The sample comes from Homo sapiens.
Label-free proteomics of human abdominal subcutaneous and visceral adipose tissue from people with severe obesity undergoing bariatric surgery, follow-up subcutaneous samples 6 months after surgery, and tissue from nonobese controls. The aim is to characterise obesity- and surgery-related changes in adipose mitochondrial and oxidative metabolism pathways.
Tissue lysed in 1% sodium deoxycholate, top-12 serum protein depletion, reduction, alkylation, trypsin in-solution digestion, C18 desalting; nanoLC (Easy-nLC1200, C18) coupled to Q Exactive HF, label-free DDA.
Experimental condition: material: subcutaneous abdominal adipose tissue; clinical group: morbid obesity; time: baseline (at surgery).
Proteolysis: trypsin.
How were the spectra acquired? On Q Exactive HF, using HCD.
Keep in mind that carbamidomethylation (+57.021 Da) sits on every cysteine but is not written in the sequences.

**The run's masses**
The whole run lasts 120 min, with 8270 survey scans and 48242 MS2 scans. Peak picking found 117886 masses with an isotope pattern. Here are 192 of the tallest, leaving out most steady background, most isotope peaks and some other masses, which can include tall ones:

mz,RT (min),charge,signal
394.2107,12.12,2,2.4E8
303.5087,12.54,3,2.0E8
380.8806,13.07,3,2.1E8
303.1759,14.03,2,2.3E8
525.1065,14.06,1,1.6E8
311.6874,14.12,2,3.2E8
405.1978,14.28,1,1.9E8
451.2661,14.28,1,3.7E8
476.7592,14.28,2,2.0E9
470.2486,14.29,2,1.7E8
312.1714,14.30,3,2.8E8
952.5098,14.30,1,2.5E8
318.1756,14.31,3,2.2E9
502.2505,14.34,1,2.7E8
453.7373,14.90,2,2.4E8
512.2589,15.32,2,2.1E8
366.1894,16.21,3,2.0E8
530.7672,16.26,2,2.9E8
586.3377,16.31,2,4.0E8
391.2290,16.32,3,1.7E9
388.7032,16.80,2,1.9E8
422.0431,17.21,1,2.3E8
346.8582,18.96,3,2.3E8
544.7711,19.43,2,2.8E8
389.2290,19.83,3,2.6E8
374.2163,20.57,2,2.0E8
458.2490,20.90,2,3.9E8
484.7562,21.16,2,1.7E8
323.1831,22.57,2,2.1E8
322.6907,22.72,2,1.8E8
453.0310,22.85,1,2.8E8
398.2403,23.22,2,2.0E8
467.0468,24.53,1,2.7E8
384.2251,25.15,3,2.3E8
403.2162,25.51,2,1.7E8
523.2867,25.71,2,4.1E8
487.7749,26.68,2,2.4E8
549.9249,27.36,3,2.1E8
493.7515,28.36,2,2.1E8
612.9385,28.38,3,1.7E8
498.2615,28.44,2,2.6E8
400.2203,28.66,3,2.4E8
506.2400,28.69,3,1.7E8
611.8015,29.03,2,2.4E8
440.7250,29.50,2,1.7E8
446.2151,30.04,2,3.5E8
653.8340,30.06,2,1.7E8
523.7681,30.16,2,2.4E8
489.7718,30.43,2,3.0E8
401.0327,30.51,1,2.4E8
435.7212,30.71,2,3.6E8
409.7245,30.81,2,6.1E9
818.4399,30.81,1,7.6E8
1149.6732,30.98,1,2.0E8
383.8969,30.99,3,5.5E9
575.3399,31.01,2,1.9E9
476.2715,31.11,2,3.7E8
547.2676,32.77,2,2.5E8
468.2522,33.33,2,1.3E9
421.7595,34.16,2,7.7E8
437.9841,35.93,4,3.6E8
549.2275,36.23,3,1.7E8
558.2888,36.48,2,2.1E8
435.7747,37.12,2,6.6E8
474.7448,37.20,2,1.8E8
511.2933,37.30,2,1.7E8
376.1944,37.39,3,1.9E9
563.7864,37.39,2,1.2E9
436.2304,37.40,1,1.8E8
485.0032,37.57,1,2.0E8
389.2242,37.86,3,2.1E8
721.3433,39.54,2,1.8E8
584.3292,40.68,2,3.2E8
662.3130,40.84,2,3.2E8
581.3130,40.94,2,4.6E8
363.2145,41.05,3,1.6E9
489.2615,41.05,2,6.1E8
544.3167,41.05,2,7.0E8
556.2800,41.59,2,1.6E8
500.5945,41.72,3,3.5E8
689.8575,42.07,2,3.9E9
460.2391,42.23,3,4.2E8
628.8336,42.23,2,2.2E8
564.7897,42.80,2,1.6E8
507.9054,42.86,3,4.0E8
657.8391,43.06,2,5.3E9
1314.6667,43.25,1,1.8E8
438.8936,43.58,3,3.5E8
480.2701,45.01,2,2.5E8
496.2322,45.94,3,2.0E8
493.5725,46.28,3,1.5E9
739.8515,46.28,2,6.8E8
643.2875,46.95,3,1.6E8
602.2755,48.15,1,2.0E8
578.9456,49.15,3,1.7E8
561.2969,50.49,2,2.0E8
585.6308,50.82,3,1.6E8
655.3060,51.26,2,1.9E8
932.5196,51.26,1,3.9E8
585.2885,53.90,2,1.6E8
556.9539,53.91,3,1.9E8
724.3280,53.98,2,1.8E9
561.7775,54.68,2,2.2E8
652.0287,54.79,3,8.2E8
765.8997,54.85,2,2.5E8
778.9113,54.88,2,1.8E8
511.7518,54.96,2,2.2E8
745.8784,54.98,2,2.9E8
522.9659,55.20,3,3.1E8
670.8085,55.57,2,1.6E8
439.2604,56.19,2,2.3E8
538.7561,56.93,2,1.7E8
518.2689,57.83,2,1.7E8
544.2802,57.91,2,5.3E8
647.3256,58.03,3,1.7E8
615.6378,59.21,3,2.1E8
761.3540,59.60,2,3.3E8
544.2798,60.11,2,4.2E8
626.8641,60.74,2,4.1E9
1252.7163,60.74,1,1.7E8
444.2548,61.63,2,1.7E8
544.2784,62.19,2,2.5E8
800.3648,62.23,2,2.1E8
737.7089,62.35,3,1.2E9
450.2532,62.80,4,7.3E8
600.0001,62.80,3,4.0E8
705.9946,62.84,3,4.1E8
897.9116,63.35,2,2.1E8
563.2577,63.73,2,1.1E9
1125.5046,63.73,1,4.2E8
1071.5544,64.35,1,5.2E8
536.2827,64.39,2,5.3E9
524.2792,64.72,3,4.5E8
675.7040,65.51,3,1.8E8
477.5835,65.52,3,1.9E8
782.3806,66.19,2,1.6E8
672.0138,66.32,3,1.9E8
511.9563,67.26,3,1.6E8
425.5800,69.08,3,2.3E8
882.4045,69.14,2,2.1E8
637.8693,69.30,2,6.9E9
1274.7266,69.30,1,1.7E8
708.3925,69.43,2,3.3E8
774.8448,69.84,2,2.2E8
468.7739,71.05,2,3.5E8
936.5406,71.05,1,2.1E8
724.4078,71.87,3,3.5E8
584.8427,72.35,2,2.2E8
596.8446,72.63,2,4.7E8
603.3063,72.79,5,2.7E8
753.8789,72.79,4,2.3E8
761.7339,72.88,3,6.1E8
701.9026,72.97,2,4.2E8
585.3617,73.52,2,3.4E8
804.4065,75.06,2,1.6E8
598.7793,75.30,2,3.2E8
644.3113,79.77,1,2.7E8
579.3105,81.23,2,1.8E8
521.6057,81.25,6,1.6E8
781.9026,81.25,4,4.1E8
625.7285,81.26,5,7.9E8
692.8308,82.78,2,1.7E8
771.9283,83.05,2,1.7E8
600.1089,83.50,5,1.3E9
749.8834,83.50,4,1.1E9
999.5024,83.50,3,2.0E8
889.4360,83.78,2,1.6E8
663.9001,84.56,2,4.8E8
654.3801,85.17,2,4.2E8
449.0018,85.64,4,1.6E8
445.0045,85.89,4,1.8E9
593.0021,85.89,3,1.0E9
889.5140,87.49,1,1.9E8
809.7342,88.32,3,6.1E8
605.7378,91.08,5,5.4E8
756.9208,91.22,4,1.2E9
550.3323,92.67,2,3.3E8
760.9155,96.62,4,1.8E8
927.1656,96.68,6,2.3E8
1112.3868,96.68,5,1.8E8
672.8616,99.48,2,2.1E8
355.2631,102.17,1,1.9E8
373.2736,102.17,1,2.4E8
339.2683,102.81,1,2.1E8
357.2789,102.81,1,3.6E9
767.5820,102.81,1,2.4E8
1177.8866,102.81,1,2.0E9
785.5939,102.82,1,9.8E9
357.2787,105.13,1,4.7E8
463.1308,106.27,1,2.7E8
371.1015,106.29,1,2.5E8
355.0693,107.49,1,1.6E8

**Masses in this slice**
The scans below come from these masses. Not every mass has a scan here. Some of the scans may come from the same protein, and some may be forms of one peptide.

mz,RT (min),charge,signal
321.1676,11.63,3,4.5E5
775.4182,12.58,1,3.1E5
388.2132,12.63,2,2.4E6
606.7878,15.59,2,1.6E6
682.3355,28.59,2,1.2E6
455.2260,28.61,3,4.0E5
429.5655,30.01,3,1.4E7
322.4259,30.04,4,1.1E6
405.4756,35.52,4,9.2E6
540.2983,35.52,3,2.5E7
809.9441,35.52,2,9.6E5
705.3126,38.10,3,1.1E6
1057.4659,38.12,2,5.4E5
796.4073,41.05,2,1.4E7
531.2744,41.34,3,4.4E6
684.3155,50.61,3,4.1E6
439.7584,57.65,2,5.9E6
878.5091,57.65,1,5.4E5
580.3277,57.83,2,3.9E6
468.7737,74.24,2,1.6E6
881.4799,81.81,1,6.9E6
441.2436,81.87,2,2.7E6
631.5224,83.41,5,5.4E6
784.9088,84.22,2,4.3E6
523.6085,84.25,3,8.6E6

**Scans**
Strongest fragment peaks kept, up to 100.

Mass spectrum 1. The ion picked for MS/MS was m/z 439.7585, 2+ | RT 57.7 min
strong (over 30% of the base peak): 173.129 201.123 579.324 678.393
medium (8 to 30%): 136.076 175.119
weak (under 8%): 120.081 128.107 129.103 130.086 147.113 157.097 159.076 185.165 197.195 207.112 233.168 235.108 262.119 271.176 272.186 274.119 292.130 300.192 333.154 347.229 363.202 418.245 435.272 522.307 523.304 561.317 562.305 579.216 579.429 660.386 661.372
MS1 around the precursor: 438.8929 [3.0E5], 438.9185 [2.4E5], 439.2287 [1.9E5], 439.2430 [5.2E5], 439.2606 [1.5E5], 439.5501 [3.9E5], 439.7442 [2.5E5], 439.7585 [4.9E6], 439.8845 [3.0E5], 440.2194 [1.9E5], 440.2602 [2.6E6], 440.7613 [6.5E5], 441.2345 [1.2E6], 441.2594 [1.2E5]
Peptide candidates:
1. SLVGSFIR: 99%
From: Glutathione S-transferase omega-1 (GSTO1, P78417)
Fragment matches: 120.081 is immonium F; 129.103 is internal VG-CO; 157.097 is internal VG; 173.129 is a2; 175.119 is y1; 201.123 is b2; 207.112 is internal SF-CO; 235.108 is internal SF; 271.176 is y2-NH3; 274.119 is internal GSF-H2O; 292.130 is internal GSF; 300.192 is b3; 418.245 is y3-NH3; 435.272 is y3; 522.307 is y4; 561.317 is y5-H2O; 579.324 is y5; 660.386 is y6-H2O; 661.372 is y6-NH3; 678.393 is y6

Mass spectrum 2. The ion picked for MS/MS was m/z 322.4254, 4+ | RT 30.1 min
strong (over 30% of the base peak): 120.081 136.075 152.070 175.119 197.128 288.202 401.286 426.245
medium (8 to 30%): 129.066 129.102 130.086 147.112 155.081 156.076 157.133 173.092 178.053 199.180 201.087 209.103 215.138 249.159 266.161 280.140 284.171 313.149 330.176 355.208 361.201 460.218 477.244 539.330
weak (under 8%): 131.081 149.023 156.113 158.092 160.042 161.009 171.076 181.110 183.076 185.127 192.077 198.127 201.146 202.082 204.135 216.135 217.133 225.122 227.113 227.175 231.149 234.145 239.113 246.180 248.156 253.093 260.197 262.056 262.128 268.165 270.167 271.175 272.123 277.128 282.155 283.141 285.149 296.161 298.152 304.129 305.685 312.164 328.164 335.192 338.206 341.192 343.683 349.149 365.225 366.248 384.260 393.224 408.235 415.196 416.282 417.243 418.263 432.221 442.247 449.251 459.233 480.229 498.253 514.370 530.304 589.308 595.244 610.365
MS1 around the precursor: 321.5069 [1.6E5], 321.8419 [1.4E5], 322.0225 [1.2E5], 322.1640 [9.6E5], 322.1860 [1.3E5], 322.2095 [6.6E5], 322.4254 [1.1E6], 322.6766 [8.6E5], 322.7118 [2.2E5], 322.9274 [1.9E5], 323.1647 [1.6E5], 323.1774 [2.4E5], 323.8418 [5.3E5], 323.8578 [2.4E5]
Peptide candidates:
1. KSNFAEALAAHK: 99%
From: Protein disulfide-isomerase (P4HB, P07237)
Fragment matches: 120.081 is immonium F; 129.102 is y1-H2O; 130.086 is y1-NH3; 147.112 is y1; 216.135 is b2; 266.161 is y2-H2O; 270.167 is y5^2; 272.123 is internal AEA; 280.140 is internal AAH; 284.171 is y2; 305.685 is y6^2; 312.164 is b3-H2O; 313.149 is b3-NH3; 330.176 is b3; 349.149 is internal SNF; 355.208 is y3; 361.201 is y7-H2O^2; 393.224 is internal LAAH; 408.235 is y4-H2O; 426.245 is y4; 449.251 is a4; 459.233 is b4-H2O; 460.218 is b4-NH3; 477.244 is b4; 539.330 is y5; 610.365 is y6

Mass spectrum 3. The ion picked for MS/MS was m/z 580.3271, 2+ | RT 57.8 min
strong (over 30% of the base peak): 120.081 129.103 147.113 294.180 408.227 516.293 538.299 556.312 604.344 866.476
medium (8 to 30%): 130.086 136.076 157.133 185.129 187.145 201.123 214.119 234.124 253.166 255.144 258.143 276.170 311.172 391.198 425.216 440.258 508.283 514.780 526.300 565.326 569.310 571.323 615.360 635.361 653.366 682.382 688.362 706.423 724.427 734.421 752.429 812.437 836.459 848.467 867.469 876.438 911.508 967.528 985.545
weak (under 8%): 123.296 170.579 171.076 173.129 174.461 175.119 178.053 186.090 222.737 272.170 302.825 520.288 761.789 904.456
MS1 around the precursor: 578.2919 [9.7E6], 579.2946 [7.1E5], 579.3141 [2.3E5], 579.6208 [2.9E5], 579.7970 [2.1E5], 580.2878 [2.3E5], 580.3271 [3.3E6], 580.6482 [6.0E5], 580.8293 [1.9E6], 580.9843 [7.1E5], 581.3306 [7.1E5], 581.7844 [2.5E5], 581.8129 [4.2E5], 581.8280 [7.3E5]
Peptide candidates: unknown

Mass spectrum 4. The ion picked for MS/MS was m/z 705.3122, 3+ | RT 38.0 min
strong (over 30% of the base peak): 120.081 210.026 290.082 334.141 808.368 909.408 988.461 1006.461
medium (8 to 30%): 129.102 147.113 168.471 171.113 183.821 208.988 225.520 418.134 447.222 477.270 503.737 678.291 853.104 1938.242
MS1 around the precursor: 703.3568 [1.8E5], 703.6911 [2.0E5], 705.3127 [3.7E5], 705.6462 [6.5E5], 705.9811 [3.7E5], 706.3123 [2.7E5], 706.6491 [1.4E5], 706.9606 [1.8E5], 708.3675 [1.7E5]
Peptide candidates:
1. ICEQFEAETPTDSETTQK: 90%
From: Peroxisomal biogenesis factor 19 (PEX19, P40855)
Fragment matches: 120.081 is immonium F; 129.102 is y1-H2O; 147.113 is y1; 290.082 is internal CE; 477.270 is y4; 503.737 is y9^2; 678.291 is b5; 808.368 is y7; 909.408 is y8; 988.461 is y9-H2O; 1006.461 is y9

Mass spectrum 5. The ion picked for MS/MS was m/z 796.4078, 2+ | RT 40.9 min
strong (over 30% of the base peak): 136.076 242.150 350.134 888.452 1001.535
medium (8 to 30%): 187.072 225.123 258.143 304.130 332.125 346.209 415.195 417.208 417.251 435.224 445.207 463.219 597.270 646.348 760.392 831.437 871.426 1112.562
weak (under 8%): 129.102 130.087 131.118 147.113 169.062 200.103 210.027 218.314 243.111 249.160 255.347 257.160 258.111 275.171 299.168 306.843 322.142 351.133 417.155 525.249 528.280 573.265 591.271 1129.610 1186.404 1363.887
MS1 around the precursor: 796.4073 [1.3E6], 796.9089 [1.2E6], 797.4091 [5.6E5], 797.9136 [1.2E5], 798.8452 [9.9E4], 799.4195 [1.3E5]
Peptide candidates:
1. EGYLQIGANTQAAQK: 99%
From: Liver carboxylesterase 1 (CES1, P23141)
Fragment matches: 129.102 is y1-H2O; 130.087 is y1-NH3; 136.076 is immonium Y; 147.113 is y1; 169.062 is b2-H2O; 187.072 is b2; 200.103 is internal QA; 242.150 is internal LQ; 243.111 is internal GAN; 257.160 is y2-H2O; 258.143 is y2-NH3; 275.171 is y2; 322.142 is a3; 332.125 is b3-H2O; 346.209 is y3; 350.134 is b3; 415.195 is internal ANTQ; 417.251 is y4; 435.224 is a4; 445.207 is b4-H2O; 463.219 is b4; 528.280 is y5-NH3; 573.265 is b5-H2O; 591.271 is b5; 646.348 is y6; 760.392 is y7; 831.437 is y8; 871.426 is y9-NH3; 888.452 is y9; 1001.535 is y10; 1112.562 is y11-NH3; 1129.610 is y11

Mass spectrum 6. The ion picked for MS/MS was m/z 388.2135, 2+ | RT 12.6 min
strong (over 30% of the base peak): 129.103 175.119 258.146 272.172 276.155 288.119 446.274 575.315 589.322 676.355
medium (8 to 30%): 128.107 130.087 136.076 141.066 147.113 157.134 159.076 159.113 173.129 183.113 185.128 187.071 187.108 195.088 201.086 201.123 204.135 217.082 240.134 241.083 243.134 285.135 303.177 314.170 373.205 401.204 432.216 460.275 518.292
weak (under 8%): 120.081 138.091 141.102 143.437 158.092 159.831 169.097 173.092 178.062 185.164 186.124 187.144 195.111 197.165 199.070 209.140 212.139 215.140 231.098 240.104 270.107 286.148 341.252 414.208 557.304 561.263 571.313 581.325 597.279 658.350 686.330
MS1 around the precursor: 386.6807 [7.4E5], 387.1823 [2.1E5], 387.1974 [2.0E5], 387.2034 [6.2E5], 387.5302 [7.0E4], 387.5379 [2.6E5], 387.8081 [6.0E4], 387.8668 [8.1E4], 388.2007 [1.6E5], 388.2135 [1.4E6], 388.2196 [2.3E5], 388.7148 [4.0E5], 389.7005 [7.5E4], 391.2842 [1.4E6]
Peptide candidates:
1. VSEAIEK: 98%
From: Isoform 1 of Serine/threonine-protein phosphatase 2A activator (PTPA, Q15257-2)
Fragment matches: 129.103 is y1-H2O; 130.087 is y1-NH3; 147.113 is y1; 159.113 is a2; 169.097 is b2-H2O; 187.108 is b2; 258.146 is y2-H2O; 270.107 is internal SEA-H2O; 276.155 is y2; 288.119 is internal SEA; 314.170 is internal EAI; 401.204 is internal SEAI; 460.275 is y4; 571.313 is y5-H2O; 589.322 is y5; 658.350 is y6-H2O; 676.355 is y6

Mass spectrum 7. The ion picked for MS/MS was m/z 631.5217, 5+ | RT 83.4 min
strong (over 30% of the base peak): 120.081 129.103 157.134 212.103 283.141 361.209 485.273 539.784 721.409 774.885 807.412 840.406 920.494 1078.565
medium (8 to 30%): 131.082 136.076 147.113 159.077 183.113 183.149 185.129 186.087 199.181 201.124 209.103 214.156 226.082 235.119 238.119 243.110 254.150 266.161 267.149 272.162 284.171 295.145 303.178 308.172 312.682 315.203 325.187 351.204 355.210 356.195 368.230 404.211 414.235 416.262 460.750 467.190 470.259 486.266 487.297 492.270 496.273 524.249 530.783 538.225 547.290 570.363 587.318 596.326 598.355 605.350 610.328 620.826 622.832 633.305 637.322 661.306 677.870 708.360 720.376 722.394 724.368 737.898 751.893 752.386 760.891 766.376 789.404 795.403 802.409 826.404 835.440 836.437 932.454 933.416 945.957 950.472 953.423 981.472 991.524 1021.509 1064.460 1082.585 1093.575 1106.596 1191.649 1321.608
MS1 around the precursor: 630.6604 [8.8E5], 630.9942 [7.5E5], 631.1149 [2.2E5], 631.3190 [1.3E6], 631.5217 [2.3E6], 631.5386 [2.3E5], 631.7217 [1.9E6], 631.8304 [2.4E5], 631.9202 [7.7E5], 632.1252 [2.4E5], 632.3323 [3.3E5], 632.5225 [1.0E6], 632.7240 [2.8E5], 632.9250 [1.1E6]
Peptide candidates: no peptide assigned
Part of the spectrum fits: FFNQLFSGLDPHALAGR (3+), giving 295.145 is b2; 303.178 is y3; 416.262 is y4; 487.297 is y5; 721.409 is y7; 836.437 is y8; 1093.575 is y11

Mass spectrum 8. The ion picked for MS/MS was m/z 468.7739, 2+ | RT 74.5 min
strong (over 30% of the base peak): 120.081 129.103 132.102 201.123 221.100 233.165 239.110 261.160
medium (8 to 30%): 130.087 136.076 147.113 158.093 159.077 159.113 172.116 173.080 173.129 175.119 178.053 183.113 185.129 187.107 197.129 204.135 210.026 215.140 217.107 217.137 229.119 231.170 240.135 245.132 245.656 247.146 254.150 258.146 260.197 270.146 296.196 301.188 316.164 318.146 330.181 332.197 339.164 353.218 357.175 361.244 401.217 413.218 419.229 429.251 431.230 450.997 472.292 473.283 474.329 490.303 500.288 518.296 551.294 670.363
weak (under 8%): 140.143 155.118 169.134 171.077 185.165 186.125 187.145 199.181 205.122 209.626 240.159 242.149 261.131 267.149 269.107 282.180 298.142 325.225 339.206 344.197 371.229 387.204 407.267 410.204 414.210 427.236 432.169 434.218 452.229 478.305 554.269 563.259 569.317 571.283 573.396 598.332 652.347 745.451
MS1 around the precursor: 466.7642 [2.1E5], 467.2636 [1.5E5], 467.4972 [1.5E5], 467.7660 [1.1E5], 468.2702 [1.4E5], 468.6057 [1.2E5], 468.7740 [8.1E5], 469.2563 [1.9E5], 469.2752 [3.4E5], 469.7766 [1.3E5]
Peptide candidates: no confident match

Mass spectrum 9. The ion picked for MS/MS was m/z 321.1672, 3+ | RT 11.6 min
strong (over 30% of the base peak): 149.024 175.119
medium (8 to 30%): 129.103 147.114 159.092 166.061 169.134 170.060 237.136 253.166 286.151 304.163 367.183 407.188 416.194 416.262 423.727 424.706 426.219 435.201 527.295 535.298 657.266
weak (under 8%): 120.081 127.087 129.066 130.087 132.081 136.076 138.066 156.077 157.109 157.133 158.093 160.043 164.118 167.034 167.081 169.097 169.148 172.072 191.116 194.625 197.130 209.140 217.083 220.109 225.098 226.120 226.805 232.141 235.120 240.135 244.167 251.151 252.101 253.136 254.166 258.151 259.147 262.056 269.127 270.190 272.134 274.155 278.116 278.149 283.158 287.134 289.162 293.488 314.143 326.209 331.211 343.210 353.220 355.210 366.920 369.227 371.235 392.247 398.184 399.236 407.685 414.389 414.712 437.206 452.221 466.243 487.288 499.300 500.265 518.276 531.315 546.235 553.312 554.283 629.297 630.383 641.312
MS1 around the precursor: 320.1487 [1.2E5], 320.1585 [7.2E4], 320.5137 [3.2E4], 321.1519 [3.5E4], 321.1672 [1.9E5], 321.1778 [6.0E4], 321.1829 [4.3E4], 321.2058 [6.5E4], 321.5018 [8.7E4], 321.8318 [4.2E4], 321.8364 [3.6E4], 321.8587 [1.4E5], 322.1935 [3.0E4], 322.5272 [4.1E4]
Peptide candidates:
1. LREQMER: 99%
From: Medium-chain acyl-CoA ligase ACSF2, mitochondrial (ACSF2, Q96CM8)
Fragment matches: 127.087 is b2-NH3^2; 157.109 is y1-H2O; 158.093 is y1-NH3; 175.119 is y1; 191.116 is b3-H2O^2; 253.166 is b2-NH3; 270.190 is b2; 286.151 is y2-H2O; 287.134 is y2-NH3; 304.163 is y2; 399.236 is b3; 416.194 is y6-NH3^2; 424.706 is y6^2; 435.201 is y3; 499.300 is a4; 527.295 is b4; 546.235 is y4-NH3; 641.312 is b5-NH3

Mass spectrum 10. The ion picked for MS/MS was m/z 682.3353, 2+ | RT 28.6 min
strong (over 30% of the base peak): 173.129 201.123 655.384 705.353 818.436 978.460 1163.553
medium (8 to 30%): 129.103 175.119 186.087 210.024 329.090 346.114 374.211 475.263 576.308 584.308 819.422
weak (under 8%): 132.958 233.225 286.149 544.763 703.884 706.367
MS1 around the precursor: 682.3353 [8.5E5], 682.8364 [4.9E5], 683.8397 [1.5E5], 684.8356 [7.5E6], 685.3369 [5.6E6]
Peptide candidates:
1. TVGQCLETTAQR: 99%
From: Medium-chain acyl-CoA ligase ACSF2, mitochondrial (ACSF2, Q96CM8)
Fragment matches: 173.129 is a2; 175.119 is y1; 186.087 is internal GQ; 201.123 is b2; 286.149 is y2-NH3; 374.211 is y3; 475.263 is y4; 544.763 is y9-H2O^2; 576.308 is y5; 705.353 is y6; 818.436 is y7; 978.460 is y8; 1163.553 is y10

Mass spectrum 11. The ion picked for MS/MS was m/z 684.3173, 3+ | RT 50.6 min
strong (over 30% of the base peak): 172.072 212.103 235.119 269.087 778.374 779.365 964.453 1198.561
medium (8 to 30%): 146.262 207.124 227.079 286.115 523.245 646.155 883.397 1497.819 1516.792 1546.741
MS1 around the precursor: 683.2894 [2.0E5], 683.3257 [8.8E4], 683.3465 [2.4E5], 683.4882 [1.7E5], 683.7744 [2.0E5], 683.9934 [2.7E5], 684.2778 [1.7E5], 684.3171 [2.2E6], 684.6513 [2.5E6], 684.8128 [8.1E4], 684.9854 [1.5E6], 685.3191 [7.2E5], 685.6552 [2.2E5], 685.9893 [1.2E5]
Peptide candidates:
1. NGNPNGEGLPHWPEYNQK: 90%
From: Liver carboxylesterase 1 (CES1, P23141)
Fragment matches: 172.072 is b2; 207.124 is internal PH-CO; 212.103 is internal NP; 235.119 is internal PH; 269.087 is b3-NH3; 286.115 is b3; 778.374 is y6; 964.453 is y7; 1198.561 is y9

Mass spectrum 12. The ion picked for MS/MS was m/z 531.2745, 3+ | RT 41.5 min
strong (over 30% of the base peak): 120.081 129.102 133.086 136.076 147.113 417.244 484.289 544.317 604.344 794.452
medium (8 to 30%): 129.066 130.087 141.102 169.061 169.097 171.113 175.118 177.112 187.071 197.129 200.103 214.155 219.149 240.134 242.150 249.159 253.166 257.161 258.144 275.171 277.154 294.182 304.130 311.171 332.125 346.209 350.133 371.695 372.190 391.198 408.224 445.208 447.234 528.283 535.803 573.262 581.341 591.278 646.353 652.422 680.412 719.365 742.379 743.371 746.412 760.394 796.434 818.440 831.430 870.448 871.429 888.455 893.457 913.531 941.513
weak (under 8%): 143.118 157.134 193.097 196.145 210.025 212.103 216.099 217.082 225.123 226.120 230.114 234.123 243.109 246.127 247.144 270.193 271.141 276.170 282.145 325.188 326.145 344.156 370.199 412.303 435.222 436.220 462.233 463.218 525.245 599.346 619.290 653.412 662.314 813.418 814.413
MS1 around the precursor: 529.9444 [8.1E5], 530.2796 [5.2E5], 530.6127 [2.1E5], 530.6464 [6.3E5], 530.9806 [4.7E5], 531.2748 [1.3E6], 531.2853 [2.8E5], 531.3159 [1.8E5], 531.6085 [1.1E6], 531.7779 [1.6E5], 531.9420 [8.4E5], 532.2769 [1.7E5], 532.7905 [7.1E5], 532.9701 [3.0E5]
The same neutral mass as scan 5, at another charge. Recurring here: that scan's y1, y2, y3, y4, y6, y7, y8 and y9.
Peptide candidates:
1. EGYLQIGANTQAAQK: 99%
From: Liver carboxylesterase 1 (CES1, P23141)
Fragment matches: 129.102 is y1-H2O; 130.087 is y1-NH3; 136.076 is immonium Y; 147.113 is y1; 169.061 is b2-H2O; 187.071 is b2; 242.150 is internal IGA; 243.109 is internal GAN; 257.161 is y2-H2O; 258.144 is y2-NH3; 271.141 is internal QAA; 275.171 is y2; 326.145 is internal NTQ-H2O; 332.125 is b3-H2O; 344.156 is internal NTQ; 346.209 is y3; 350.133 is b3; 371.695 is y7-H2O^2; 372.190 is y7-NH3^2; 417.244 is y4; 435.222 is a4; 436.220 is y9-NH3^2; 445.208 is b4-H2O; 462.233 is internal GYLQ; 463.218 is b4; 528.283 is y5-NH3; 573.262 is b5-H2O; 591.278 is b5; 646.353 is y6; 742.379 is y7-H2O; 743.371 is b7-H2O; 760.394 is y7; 813.418 is y8-H2O; 814.413 is b8-H2O; 831.430 is y8; 870.448 is y9-H2O; 871.429 is y9-NH3; 888.455 is y9

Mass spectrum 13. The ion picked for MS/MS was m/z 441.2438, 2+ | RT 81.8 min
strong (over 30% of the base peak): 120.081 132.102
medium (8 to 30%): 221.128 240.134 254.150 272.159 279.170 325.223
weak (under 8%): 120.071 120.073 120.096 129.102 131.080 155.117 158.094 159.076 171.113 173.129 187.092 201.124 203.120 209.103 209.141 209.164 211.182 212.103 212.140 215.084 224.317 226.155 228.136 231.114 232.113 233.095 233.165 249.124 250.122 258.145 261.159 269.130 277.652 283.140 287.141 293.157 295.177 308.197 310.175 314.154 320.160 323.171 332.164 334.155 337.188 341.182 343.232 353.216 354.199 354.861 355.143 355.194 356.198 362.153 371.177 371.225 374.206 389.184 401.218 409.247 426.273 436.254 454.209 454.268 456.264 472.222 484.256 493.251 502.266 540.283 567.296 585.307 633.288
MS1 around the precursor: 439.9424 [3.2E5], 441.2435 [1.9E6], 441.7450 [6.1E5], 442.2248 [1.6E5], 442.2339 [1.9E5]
Peptide candidates:
1. IGTVMTFL: 99%
From: D-dopachrome decarboxylase (DDT, P30046)
Fragment matches: 120.081 is immonium F; 131.080 is internal GT-CO; 132.102 is y1; 159.076 is internal GT; 171.113 is b2; 173.129 is internal TV-CO; 201.124 is internal TV; 203.120 is internal VM-CO; 215.084 is internal MT-H2O; 221.128 is internal TF-CO; 231.114 is internal VM; 233.095 is internal MT; 240.134 is internal GTV-H2O; 249.124 is internal TF; 254.150 is b3-H2O; 258.145 is internal GTV; 261.159 is y2-H2O; 272.159 is b3; 279.170 is y2; 314.154 is internal TVM-H2O; 332.164 is internal TVM; 343.232 is a4; 353.216 is b4-H2O; 371.225 is b4; 389.184 is internal GTVM; 484.256 is b5-H2O; 493.251 is y4-H2O; 502.266 is b5; 585.307 is b6-H2O

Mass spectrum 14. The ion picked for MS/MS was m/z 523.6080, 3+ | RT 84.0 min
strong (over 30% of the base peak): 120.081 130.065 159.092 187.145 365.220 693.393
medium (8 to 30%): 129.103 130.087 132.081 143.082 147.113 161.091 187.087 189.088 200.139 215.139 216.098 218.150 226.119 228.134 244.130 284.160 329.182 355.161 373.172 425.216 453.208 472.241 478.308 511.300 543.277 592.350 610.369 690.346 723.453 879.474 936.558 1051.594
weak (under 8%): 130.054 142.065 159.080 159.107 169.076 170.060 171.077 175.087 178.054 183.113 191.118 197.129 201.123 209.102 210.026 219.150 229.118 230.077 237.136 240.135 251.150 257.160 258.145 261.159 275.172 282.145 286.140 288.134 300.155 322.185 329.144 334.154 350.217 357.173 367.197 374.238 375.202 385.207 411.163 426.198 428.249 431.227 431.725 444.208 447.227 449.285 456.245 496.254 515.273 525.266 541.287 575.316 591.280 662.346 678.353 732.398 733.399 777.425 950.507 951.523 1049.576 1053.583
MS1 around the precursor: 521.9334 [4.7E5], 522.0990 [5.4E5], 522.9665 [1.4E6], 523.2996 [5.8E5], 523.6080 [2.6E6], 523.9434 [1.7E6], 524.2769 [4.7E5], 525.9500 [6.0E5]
Peptide candidates:
1. DKEVAFWTNLFAK: 99%
From: Liver carboxylesterase 1 (CES1, P23141)
Fragment matches: 120.081 is immonium F; 129.103 is y1-H2O; 130.087 is y1-NH3; 147.113 is y1; 159.092 is immonium W; 183.113 is y3^2; 187.087 is b3^2; 200.139 is y2-H2O; 201.123 is y2-NH3; 216.098 is internal TN; 218.150 is y2; 226.119 is b2-H2O; 228.134 is internal NL; 229.118 is internal EV; 240.135 is internal KE-H2O; 244.130 is b2; 258.145 is internal KE; 261.159 is internal LF; 282.145 is internal EVA-H2O; 288.134 is internal WT; 300.155 is internal EVA; 329.182 is internal TNL; 334.154 is internal FW; 355.161 is b3-H2O; 365.220 is y3; 373.172 is b3; 375.202 is internal NLF; 428.249 is internal KEVA; 431.725 is y7-NH3^2; 447.227 is internal EVAF; 472.241 is b4; 478.308 is y4; 525.266 is b5-H2O; 543.277 is b5; 575.316 is y5-NH3; 592.350 is y5; 690.346 is b6; 693.393 is y6; 879.474 is y7
Further peaks fit a co-eluting peptide: STITLDGGVLVHVQK (3+), giving 189.088 is b2; 275.172 is y2; 374.238 is y3; 511.300 is y4; 610.369 is y5; 723.453 is y6; 936.558 is y9; 1051.594 is y10

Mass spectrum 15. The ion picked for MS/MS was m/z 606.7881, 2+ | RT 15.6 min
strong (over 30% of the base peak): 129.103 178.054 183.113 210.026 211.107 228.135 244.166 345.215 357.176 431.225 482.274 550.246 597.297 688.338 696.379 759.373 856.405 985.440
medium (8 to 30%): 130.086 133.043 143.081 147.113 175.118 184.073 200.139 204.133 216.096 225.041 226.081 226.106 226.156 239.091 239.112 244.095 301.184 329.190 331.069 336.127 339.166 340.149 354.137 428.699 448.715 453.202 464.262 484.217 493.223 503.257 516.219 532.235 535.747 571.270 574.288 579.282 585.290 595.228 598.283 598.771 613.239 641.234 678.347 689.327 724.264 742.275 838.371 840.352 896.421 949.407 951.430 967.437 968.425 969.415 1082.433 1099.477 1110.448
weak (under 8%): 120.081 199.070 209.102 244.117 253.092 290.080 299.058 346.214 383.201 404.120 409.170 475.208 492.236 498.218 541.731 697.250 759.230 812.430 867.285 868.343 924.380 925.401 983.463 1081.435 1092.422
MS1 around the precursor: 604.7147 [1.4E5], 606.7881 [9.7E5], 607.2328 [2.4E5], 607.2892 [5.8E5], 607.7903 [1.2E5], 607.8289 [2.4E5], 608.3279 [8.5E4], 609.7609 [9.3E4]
Peptide candidates:
1. LNECVDHTPK: 99%
From: Glutathione S-transferase omega-1 (GSTO1, P78417)
Fragment matches: 129.103 is y1-H2O; 130.086 is y1-NH3; 133.043 is immonium C(cam); 147.113 is y1; 200.139 is a2; 211.107 is b2-NH3; 216.096 is internal NE-CO; 226.081 is internal NE-H2O; 226.156 is y2-H2O; 228.135 is b2; 239.112 is internal HT; 244.095 is internal NE; 244.166 is y2; 253.092 is internal DH; 290.080 is internal EC; 339.166 is b3-H2O; 340.149 is b3-NH3; 345.215 is y3; 357.176 is b3; 428.699 is y7^2; 464.262 is y4-H2O; 482.274 is y4; 484.217 is y8-H2O^2; 493.223 is y8^2; 541.731 is y9-NH3^2; 550.246 is y9^2; 579.282 is y5-H2O; 597.297 is y5; 598.283 is p-NH3^2; 678.347 is y6-H2O; 696.379 is y6; 856.405 is y7; 967.437 is y8-H2O; 968.425 is y8-NH3; 969.415 is b8; 985.440 is y8; 1099.477 is y9

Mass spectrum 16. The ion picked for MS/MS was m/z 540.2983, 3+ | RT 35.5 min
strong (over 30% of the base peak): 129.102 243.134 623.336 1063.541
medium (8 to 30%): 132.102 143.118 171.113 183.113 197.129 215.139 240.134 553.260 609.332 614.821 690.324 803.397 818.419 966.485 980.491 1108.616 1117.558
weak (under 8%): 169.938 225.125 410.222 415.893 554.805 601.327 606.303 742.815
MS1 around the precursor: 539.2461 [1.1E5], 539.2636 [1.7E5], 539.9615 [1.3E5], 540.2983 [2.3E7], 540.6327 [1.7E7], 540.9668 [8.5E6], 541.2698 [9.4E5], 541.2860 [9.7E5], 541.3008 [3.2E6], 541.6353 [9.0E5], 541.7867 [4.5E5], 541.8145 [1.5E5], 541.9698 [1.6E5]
Peptide candidates:
1. KAVEKPPQTEHIEL: 90%
From: Liver carboxylesterase 1 (CES1, P23141)
Fragment matches: 132.102 is y1; 143.118 is internal AV-CO; 171.113 is internal AV; 183.113 is b2-NH3; 243.134 is y2-H2O; 553.260 is internal PPQTE; 554.805 is b10^2; 614.821 is b11-NH3^2; 623.336 is b11^2; 690.324 is internal PPQTEH; 966.485 is y8; 1063.541 is y9; 1108.616 is b10

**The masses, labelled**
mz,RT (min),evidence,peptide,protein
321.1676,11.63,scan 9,LREQMER,ACSF2
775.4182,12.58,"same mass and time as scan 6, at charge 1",VSEAIEK,PTPA
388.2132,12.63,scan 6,VSEAIEK,PTPA
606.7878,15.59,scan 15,LNECVDHTPK,GSTO1
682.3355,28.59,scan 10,TVGQCLETTAQR,ACSF2
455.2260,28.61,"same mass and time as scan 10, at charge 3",TVGQCLETTAQR,ACSF2
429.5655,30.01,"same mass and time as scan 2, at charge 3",KSNFAEALAAHK,P4HB
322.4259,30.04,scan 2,KSNFAEALAAHK,P4HB
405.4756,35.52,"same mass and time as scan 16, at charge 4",KAVEKPPQTEHIEL,CES1
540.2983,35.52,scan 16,KAVEKPPQTEHIEL,CES1
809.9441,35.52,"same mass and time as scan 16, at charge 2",KAVEKPPQTEHIEL,CES1
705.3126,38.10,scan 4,ICEQFEAETPTDSETTQK,PEX19
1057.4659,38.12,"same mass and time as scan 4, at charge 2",ICEQFEAETPTDSETTQK,PEX19
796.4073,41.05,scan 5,EGYLQIGANTQAAQK,CES1
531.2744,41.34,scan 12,EGYLQIGANTQAAQK,CES1
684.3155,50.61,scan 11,NGNPNGEGLPHWPEYNQK,CES1
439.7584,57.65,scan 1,SLVGSFIR,GSTO1
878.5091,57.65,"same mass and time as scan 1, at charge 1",SLVGSFIR,GSTO1
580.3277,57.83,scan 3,unknown,-
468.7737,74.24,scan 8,unknown,-
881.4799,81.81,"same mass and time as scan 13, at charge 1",IGTVMTFL,DDT
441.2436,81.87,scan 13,IGTVMTFL,DDT
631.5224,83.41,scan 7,unknown,-
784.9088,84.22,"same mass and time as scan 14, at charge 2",DKEVAFWTNLFAK,CES1
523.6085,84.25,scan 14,DKEVAFWTNLFAK,CES1

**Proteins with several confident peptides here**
- Scans 1 and 15: 2 peptides of Glutathione S-transferase omega-1 (GSTO1, P78417). These scans cover residues 125-132 and 189-198 of its 241 residues.
- Scans 5, 11, 12, 14 and 16: 4 peptides of Liver carboxylesterase 1 (CES1, P23141). These scans cover residues 506-538 and 541-567 of its 567 residues.
- Scans 9 and 10: 2 peptides of Medium-chain acyl-CoA ligase ACSF2, mitochondrial (ACSF2, Q96CM8). These scans cover residues 73-84 and 605-611 of its 615 residues.